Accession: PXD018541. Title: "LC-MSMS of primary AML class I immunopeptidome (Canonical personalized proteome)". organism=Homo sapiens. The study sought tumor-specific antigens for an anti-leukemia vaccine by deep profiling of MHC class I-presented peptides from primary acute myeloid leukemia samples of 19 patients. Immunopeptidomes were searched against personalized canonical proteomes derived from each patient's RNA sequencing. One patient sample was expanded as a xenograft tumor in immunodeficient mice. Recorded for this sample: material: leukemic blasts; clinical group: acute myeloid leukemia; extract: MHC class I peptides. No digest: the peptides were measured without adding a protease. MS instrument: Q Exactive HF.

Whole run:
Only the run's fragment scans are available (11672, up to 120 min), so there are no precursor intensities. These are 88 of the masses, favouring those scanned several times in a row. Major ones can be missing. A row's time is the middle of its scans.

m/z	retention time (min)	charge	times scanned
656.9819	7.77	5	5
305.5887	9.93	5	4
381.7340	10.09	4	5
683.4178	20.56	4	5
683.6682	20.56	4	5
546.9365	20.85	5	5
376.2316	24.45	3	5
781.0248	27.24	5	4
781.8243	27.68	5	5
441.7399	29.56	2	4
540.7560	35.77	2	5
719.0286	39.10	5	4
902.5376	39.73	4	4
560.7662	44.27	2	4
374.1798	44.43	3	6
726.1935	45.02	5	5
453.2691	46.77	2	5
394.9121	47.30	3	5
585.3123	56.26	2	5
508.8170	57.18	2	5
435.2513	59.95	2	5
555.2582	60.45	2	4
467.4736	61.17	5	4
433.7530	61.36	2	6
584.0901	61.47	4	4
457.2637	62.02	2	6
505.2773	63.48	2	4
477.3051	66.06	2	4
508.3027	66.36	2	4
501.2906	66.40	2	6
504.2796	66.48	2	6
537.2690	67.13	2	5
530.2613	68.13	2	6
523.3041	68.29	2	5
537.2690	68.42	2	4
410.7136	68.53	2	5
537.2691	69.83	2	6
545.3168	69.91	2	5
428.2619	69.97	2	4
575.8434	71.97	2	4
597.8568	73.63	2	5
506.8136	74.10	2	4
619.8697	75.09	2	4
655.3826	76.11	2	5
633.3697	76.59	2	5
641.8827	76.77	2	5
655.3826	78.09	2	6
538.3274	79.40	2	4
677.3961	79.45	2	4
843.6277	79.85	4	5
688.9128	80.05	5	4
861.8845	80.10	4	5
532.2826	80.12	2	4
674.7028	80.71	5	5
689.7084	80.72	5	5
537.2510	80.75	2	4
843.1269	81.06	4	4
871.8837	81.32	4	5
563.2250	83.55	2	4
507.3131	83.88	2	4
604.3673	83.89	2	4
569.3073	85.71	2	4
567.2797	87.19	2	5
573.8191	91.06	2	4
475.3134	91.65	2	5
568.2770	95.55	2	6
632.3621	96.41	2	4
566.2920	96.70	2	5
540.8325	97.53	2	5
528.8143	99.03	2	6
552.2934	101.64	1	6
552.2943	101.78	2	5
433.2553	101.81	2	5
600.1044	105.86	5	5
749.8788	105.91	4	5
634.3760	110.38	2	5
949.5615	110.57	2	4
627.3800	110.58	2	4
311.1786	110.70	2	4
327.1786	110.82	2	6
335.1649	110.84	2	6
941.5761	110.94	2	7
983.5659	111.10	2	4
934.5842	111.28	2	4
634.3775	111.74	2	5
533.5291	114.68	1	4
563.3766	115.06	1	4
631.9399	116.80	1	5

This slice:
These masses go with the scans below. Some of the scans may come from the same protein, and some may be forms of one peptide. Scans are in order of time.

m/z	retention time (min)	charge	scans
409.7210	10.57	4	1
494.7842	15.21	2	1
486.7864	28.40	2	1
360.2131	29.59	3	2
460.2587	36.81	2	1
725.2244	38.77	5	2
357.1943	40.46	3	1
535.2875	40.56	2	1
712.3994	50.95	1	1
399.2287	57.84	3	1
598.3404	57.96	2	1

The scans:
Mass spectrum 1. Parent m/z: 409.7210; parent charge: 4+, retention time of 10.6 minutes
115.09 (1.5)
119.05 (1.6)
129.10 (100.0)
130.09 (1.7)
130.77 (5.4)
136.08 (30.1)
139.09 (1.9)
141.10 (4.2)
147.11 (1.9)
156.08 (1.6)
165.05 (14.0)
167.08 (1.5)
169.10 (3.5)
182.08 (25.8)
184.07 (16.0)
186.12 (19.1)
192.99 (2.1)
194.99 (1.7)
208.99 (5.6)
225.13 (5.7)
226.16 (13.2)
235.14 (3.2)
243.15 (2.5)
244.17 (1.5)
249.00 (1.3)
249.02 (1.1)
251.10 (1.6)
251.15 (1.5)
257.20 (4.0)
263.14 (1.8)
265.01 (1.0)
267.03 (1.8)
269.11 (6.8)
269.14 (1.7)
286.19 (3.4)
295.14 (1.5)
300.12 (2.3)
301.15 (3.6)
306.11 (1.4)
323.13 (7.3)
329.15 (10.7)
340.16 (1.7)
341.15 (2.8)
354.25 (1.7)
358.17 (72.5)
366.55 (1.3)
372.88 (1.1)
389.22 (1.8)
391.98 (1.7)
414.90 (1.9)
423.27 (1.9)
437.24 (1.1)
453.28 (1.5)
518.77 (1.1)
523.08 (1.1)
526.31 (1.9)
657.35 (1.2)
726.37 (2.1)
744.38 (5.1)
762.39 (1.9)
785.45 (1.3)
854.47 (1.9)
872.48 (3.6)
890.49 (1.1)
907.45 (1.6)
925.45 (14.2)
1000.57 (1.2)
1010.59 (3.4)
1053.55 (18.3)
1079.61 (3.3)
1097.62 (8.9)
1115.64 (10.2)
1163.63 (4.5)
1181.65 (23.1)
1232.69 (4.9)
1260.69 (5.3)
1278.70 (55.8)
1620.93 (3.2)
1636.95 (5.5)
Plausible peptides:
#1 GKGDPKKPRGKMSSY (98%)
From: High mobility group protein B1 (HMGB1, P09429) (or a close relative)
Interpreted peaks:
| m/z | ion |
|---|---|
| 182.08 | y1 |
| 269.11 | y2 |
| 925.45 | y8 |
| 1053.55 | y9 |
| 1181.65 | y10 |
| 1278.70 | y11 |
| 186.12 | b2 |
| 243.15 | b3 |
| 358.17 | b4 |
| 251.10 | y2-H2O |
| 907.45 | y8-H2O |
| 518.77 | y9-NH3++ |
| 1163.63 | y10-H2O |
| 1260.69 | y11-H2O |
| 169.10 | b2-NH3 |
| 225.13 | b3-H2O |
| 340.16 | b4-H2O |
| 341.15 | b4-NH3 |
| 226.16 | int. PK |
| 257.20 | int. KK |
| 301.15 | int. KGD |
| 354.25 | int. PKK |
| 657.35 | int. PRGKMS |
| 136.08 | Imm-Y |

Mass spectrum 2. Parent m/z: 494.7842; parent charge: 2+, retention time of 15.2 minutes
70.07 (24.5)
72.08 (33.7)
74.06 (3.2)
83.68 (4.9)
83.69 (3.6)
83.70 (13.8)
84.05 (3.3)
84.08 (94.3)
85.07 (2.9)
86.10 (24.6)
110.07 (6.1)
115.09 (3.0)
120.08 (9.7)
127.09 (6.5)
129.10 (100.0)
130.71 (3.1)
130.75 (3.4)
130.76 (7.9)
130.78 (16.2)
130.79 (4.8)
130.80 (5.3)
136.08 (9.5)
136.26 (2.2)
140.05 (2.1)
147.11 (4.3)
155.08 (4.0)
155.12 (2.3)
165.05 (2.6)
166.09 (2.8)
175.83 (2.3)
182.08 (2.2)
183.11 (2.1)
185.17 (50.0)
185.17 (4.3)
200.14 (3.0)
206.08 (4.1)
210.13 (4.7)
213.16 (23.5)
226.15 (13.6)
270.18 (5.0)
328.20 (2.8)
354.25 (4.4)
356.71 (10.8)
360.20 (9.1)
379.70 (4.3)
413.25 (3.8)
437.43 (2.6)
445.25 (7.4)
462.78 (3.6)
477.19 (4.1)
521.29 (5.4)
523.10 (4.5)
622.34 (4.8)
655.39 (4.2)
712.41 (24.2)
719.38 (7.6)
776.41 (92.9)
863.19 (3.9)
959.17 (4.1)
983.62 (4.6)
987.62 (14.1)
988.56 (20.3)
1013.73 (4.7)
Plausible peptides:
#1 VLGPTAM(+15.99)RK (99%)
From: Myeloperoxidase (MPO, P05164)
Interpreted peaks:
| m/z | ion |
|---|---|
| 147.11 | y1 |
| 521.29 | y4 |
| 622.34 | y5 |
| 719.38 | y6 |
| 360.20 | y6++ |
| 776.41 | y7 |
| 445.25 | y8++ |
| 213.16 | b2 |
| 270.18 | b3 |
| 129.10 | y1-H2O |
| 655.39 | y6-CH4SO |
| 328.20 | y6-CH4SO++ |
| 712.41 | y7-CH4SO |
| 379.70 | y7-H2O++ |
| 413.25 | y8-CH4SO++ |
| 185.17 | a2 |
| 462.78 | precursor-CH4SO++ |
| 988.56 | precursor |
| 70.07 | Imm-P |
| 72.08 | Imm-V |
| 74.06 | Imm-T |
| 84.08 | Imm-K-NH3 |
| 86.10 | Imm-L/I |

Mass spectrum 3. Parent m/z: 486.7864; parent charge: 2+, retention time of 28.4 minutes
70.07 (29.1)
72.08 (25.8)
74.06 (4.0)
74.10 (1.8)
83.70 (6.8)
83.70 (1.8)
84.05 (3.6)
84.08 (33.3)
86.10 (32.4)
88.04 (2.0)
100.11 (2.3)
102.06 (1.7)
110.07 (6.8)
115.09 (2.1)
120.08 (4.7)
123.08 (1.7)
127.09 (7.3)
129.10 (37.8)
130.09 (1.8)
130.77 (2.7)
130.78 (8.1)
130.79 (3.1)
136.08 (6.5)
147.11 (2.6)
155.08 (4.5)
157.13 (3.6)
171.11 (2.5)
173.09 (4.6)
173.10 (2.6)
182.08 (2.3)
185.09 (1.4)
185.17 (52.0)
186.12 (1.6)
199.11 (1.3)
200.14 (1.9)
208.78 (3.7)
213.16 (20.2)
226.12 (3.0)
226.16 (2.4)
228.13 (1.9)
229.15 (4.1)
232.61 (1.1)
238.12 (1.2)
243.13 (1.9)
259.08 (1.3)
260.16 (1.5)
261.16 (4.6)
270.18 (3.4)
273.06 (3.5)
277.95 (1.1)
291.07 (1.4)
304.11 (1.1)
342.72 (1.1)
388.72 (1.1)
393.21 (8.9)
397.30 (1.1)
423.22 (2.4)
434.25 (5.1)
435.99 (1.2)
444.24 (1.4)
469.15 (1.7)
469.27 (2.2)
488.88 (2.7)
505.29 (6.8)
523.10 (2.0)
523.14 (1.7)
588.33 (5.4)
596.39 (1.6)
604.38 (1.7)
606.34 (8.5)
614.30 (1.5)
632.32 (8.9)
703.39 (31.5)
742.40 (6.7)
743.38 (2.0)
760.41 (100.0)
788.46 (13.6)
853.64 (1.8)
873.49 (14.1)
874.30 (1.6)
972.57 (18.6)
Against scan 2, the neutral mass is about 16.00 Da lighter. Shared peaks include scan 2's b2, b3 and y1. Shifted by that mass: scan 2's y4 to 505.29, y5 to 606.34, y6 to 703.39, y7 to 760.41.
Plausible peptides:
#1 VLGPTAMRK (99%)
From: Myeloperoxidase (MPO, P05164)
Interpreted peaks:
| m/z | ion |
|---|---|
| 147.11 | y1 |
| 434.25 | y3 |
| 505.29 | y4 |
| 606.34 | y5 |
| 703.39 | y6 |
| 760.41 | y7 |
| 873.49 | y8 |
| 213.16 | b2 |
| 270.18 | b3 |
| 129.10 | y1-H2O |
| 130.09 | y1-NH3 |
| 588.33 | y5-H2O |
| 742.40 | y7-H2O |
| 743.38 | y7-NH3 |
| 185.17 | a2 |
| 972.57 | precursor |
| 127.09 | int. GP-CO |
| 155.08 | int. GP |
| 171.11 | int. LG |
| 173.09 | int. TA |
| 199.11 | int. PT |
| 70.07 | Imm-P |
| 72.08 | Imm-V |
| 74.06 | Imm-T |
| 84.08 | Imm-K-NH3 |
| 86.10 | Imm-L/I |

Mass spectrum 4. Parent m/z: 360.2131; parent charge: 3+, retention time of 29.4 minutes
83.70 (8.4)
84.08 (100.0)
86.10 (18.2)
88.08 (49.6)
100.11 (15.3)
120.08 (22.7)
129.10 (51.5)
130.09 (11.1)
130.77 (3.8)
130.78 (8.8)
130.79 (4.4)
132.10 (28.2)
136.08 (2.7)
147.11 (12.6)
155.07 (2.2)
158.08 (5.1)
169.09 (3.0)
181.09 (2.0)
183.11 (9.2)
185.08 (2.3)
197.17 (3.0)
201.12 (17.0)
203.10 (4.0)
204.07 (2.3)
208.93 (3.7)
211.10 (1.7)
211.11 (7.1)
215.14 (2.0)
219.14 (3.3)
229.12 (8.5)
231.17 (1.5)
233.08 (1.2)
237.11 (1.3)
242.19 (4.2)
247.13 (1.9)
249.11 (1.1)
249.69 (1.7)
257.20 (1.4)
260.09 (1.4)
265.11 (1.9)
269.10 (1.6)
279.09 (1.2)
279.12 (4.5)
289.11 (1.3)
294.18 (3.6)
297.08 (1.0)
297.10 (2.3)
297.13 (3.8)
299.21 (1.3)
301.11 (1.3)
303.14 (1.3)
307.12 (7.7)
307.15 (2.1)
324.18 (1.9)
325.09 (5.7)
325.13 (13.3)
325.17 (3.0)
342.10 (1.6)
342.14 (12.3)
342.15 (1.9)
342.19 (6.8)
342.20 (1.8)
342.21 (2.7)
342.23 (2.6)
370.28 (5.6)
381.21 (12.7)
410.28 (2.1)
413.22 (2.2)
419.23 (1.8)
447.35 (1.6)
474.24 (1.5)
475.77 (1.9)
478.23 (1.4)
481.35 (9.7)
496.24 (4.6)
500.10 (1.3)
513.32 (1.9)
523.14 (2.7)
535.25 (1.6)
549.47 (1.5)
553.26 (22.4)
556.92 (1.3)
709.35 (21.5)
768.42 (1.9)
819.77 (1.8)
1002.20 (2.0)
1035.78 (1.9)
Plausible peptides:
#1 KLKGVGDSFK (99%)
From: Hypoxia up-regulated protein 1 (HYOU1, Q9Y4L1)
Interpreted peaks:
| m/z | ion |
|---|---|
| 147.11 | y1 |
| 294.18 | y2 |
| 381.21 | y3 |
| 496.24 | y4 |
| 553.26 | y5 |
| 709.35 | y7 |
| 419.23 | y8++ |
| 475.77 | y9++ |
| 242.19 | b2 |
| 370.28 | b3 |
| 129.10 | y1-H2O |
| 130.09 | y1-NH3 |
| 478.23 | y4-H2O |
| 535.25 | y5-H2O |
| 410.28 | b4-NH3 |
| 768.42 | b8-NH3 |
| 260.09 | int. GDS |
| 299.21 | int. LKG |
| 342.21 | int. KGVG |
| 84.08 | Imm-K-NH3 |
| 86.10 | Imm-L/I |
| 120.08 | Imm-F |

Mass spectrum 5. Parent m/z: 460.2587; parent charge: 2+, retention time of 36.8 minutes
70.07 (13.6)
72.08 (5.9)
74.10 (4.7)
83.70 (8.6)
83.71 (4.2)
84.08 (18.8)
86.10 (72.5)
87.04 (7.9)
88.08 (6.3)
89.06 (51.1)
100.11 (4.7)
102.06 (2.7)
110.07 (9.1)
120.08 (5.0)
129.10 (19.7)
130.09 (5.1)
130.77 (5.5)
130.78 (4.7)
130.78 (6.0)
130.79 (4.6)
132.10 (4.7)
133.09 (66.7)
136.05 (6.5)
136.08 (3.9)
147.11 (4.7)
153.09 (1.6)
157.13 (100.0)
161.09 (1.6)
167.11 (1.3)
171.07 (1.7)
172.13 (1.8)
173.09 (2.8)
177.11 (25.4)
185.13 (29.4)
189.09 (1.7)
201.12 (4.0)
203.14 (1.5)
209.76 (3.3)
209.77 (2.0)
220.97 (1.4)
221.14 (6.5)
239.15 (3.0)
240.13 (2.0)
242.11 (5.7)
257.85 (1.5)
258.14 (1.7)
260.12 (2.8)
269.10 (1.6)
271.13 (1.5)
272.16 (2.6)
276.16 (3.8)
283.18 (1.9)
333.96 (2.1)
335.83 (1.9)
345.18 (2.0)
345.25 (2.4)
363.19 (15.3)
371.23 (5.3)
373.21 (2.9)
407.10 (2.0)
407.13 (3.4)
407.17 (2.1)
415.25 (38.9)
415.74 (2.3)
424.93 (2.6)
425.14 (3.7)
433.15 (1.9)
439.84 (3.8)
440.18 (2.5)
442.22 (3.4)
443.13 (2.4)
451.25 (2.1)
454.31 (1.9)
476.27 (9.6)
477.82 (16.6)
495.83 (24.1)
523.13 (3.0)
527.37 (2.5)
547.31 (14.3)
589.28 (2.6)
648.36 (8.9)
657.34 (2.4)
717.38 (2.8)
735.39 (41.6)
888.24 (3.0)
Plausible peptides:
#1 ALSTALSEK (99%)
From: Prelamin-A/C (LMNA, P02545)
Interpreted peaks:
| m/z | ion |
|---|---|
| 147.11 | y1 |
| 276.16 | y2 |
| 363.19 | y3 |
| 476.27 | y4 |
| 547.31 | y5 |
| 648.36 | y6 |
| 735.39 | y7 |
| 185.13 | b2 |
| 272.16 | b3 |
| 373.21 | b4 |
| 129.10 | y1-H2O |
| 130.09 | y1-NH3 |
| 258.14 | y2-H2O |
| 345.18 | y3-H2O |
| 717.38 | y7-H2O |
| 415.74 | y8-H2O++ |
| 157.13 | a2 |
| 451.25 | precursor-H2O++ |
| 161.09 | int. ST-CO |
| 173.09 | int. TA |
| 189.09 | int. ST |
| 201.12 | int. LS |
| 242.11 | int. STA-H2O |
| 260.12 | int. STA |
| 84.08 | Imm-K-NH3 |
| 86.10 | Imm-L/I |
| 102.06 | Imm-E |

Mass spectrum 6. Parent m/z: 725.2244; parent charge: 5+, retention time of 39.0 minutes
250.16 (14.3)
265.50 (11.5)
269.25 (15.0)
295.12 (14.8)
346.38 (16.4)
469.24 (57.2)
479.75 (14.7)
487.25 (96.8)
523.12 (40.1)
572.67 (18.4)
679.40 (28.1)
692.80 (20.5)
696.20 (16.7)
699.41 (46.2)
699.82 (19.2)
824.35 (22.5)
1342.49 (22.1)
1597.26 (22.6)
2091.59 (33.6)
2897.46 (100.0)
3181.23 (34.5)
Plausible peptides: not identified

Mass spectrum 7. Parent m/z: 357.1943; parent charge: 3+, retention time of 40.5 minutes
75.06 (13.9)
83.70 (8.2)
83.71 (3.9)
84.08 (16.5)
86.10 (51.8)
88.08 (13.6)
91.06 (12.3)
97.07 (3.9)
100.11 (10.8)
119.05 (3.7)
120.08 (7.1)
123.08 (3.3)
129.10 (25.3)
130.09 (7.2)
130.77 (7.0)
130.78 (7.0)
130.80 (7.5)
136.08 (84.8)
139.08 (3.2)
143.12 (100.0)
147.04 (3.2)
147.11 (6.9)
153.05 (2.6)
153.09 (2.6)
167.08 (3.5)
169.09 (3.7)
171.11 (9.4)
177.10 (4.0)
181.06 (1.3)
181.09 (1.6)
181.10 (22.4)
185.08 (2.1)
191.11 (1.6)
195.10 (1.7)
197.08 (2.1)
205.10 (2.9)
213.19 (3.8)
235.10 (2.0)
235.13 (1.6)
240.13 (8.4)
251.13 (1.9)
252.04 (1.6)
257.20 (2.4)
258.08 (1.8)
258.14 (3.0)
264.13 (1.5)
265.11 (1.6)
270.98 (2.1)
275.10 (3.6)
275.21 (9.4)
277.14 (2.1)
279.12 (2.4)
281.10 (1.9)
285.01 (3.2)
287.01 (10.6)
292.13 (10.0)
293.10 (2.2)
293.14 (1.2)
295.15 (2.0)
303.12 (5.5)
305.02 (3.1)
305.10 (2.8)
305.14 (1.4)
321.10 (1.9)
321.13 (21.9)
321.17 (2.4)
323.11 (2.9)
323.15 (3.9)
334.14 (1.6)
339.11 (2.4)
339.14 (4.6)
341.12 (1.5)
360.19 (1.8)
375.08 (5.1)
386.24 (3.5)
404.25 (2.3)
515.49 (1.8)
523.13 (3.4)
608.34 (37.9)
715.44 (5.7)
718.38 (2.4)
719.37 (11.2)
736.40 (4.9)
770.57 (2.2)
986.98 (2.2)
Plausible peptides:
#1 GIYQGFEKK (99%)
From: Protein kinase C delta type (PRKCD, Q05655)
Interpreted peaks:
| m/z | ion |
|---|---|
| 147.11 | y1 |
| 275.21 | y2 |
| 404.25 | y3 |
| 608.34 | y5 |
| 736.40 | y6 |
| 171.11 | b2 |
| 129.10 | y1-H2O |
| 130.09 | y1-NH3 |
| 257.20 | y2-H2O |
| 386.24 | y3-H2O |
| 718.38 | y6-H2O |
| 719.37 | y6-NH3 |
| 360.19 | y6-NH3++ |
| 143.12 | a2 |
| 177.10 | int. GF-CO |
| 205.10 | int. GF |
| 240.13 | int. EK-H2O |
| 258.14 | int. EK |
| 264.13 | int. YQ-CO |
| 292.13 | int. YQ |
| 334.14 | int. GFE |
| 84.08 | Imm-K-NH3 |
| 86.10 | Imm-L/I |
| 120.08 | Imm-F |
| 136.08 | Imm-Y |

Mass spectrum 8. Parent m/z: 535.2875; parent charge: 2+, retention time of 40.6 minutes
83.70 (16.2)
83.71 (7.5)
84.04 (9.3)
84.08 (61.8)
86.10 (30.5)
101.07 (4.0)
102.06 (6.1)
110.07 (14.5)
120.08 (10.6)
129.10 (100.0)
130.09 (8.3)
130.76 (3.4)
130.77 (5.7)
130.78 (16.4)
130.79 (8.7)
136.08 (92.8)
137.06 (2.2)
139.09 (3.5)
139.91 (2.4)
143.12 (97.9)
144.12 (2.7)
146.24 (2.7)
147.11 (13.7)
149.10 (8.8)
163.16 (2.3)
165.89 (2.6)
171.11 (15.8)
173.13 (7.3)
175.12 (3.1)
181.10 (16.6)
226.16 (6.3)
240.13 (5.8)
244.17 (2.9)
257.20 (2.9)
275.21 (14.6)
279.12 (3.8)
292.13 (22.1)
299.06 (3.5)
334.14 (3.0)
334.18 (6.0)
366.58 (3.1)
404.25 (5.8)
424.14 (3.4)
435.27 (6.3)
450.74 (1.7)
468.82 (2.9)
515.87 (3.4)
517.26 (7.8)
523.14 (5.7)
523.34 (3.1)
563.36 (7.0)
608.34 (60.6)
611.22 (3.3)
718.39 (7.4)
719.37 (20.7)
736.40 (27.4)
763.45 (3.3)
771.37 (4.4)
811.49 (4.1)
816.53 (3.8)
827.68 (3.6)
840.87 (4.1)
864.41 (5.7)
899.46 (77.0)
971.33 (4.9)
The same neutral mass as scan 7, in a different charge state and at about the same time. Recurring here: scan 7's b2, y1, y2, y3, y5 and y6.
Plausible peptides:
#1 GIYQGFEKK (99%)
From: Protein kinase C delta type (PRKCD, Q05655)
Interpreted peaks:
| m/z | ion |
|---|---|
| 147.11 | y1 |
| 275.21 | y2 |
| 404.25 | y3 |
| 608.34 | y5 |
| 736.40 | y6 |
| 899.46 | y7 |
| 171.11 | b2 |
| 334.18 | b3 |
| 129.10 | y1-H2O |
| 130.09 | y1-NH3 |
| 257.20 | y2-H2O |
| 718.39 | y6-H2O |
| 719.37 | y6-NH3 |
| 143.12 | a2 |
| 292.13 | int. YQ |
| 334.14 | int. GFE |
| 84.04 | Imm-E-H2O |
| 84.08 | Imm-K-NH3 |
| 86.10 | Imm-L/I |
| 101.07 | Imm-Q |
| 102.06 | Imm-E |
| 120.08 | Imm-F |
| 136.08 | Imm-Y |

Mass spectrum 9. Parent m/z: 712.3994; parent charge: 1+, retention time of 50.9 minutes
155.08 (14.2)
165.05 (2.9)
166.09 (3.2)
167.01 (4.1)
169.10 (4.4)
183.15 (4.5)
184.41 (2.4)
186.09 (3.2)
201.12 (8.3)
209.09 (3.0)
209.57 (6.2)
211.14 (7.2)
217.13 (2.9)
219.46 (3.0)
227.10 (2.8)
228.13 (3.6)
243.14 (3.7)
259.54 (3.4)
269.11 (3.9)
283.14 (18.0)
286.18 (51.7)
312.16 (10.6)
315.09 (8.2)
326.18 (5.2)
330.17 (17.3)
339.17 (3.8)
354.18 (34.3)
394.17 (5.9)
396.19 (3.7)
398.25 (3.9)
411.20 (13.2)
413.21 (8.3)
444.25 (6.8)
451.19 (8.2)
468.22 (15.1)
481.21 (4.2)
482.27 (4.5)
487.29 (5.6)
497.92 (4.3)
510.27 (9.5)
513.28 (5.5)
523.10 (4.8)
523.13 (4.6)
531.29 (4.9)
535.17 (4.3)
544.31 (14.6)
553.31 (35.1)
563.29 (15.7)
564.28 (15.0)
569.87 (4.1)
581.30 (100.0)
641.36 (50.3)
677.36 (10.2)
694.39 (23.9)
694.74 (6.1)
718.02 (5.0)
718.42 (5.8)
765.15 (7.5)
Plausible peptides:
#1 APGQGGIL (99%)
From: Translocon-associated protein subunit beta (SSR2, P43308)
Interpreted peaks:
| m/z | ion |
|---|---|
| 487.29 | y5 |
| 544.31 | y6 |
| 641.36 | y7 |
| 169.10 | b2 |
| 354.18 | b4 |
| 411.20 | b5 |
| 468.22 | b6 |
| 581.30 | b7 |
| 394.17 | b5-NH3 |
| 451.19 | b6-NH3 |
| 563.29 | b7-H2O |
| 564.28 | b7-NH3 |
| 326.18 | a4 |
| 553.31 | a7 |
| 694.39 | precursor-H2O |
| 155.08 | int. PG |
| 186.09 | int. GQ |
| 228.13 | int. GGI |
| 283.14 | int. PGQ |
| 510.27 | int. PGQGGI |

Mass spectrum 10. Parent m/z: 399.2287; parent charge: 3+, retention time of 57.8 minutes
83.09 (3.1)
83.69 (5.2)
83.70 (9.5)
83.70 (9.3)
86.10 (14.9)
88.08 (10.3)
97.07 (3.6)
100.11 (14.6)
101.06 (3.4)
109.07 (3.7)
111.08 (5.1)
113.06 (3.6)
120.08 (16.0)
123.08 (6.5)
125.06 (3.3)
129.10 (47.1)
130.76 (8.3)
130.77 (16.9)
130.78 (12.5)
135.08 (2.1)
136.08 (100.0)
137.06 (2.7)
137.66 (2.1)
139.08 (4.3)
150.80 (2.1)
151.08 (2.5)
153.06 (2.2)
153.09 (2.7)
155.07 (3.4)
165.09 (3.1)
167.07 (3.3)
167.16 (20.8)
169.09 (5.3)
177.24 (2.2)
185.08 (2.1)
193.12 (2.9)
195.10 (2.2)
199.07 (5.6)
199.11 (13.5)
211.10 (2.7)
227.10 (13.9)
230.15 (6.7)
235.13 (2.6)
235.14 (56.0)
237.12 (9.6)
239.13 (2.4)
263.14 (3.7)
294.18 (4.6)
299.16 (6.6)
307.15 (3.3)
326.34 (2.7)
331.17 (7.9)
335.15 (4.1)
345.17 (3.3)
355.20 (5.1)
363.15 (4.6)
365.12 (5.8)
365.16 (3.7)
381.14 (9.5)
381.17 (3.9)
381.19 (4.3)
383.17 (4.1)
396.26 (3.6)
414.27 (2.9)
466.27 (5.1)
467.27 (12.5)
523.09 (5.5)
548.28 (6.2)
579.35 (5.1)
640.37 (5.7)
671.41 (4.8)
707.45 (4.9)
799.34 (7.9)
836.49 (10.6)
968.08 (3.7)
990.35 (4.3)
Plausible peptides:
#1 VYPEKLATKF (99%)
From: Proteasome adapter and scaffold protein ECM29 (ECPAS, Q5VYK3)
Interpreted peaks:
| m/z | ion |
|---|---|
| 294.18 | y2 |
| 466.27 | y4 |
| 579.35 | y5 |
| 707.45 | y6 |
| 836.49 | y7 |
| 467.27 | y8++ |
| 263.14 | b2 |
| 235.14 | a2 |
| 355.20 | int. PEK |
| 414.27 | int. KLAT |
| 640.37 | int. PEKLAT |
| 86.10 | Imm-L/I |
| 120.08 | Imm-F |
| 136.08 | Imm-Y |

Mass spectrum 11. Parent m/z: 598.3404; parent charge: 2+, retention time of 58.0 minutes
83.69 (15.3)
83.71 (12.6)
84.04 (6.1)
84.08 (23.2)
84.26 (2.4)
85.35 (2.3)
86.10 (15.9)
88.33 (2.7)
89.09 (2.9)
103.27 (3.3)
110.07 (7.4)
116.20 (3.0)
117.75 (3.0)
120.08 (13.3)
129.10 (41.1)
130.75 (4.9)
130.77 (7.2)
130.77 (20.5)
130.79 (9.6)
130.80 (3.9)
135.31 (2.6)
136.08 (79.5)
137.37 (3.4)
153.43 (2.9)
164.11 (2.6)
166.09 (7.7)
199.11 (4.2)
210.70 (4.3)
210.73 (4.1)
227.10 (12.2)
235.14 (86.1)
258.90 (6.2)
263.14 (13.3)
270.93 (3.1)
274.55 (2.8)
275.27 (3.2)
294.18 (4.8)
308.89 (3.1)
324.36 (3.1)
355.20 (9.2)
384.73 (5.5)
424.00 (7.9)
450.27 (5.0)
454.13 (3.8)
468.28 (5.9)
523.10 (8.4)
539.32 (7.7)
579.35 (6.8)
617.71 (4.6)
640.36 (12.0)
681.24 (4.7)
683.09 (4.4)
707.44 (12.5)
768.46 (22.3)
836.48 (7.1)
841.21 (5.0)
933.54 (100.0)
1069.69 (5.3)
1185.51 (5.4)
Same neutral mass as scan 10, in a different charge state and at about the same time. Shared peaks include that scan's b2, y2, y5, y6 and y7.
Plausible peptides:
#1 VYPEKLATKF (99%)
From: Proteasome adapter and scaffold protein ECM29 (ECPAS, Q5VYK3)
Interpreted peaks:
| m/z | ion |
|---|---|
| 166.09 | y1 |
| 294.18 | y2 |
| 579.35 | y5 |
| 707.44 | y6 |
| 836.48 | y7 |
| 933.54 | y8 |
| 263.14 | b2 |
| 235.14 | a2 |
| 199.11 | int. PE-CO |
| 227.10 | int. PE |
| 355.20 | int. PEK |
| 468.28 | int. PEKL |
| 539.32 | int. PEKLA |
| 640.36 | int. PEKLAT |
| 84.04 | Imm-E-H2O |
| 84.08 | Imm-K-NH3 |
| 86.10 | Imm-L/I |
| 120.08 | Imm-F |
| 136.08 | Imm-Y |

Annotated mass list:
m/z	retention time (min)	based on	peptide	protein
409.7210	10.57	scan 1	GKGDPKKPRGKMSSY	HMGB1 (or a close relative)
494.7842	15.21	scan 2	VLGPTAM(+15.99)RK	MPO
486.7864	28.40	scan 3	VLGPTAMRK	MPO
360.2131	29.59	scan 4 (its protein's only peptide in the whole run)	KLKGVGDSFK	HYOU1 (rests on one peptide)
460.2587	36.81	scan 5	ALSTALSEK	LMNA
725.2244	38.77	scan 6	unknown	-
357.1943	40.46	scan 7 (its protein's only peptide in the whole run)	GIYQGFEKK	PRKCD (rests on one peptide)
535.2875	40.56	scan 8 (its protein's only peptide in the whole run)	GIYQGFEKK	PRKCD (rests on one peptide)
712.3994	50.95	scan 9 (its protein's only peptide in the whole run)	APGQGGIL	SSR2 (rests on one peptide)
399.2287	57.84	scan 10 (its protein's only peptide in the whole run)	VYPEKLATKF	ECPAS (rests on one peptide)
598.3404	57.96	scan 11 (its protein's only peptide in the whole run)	VYPEKLATKF	ECPAS (rests on one peptide)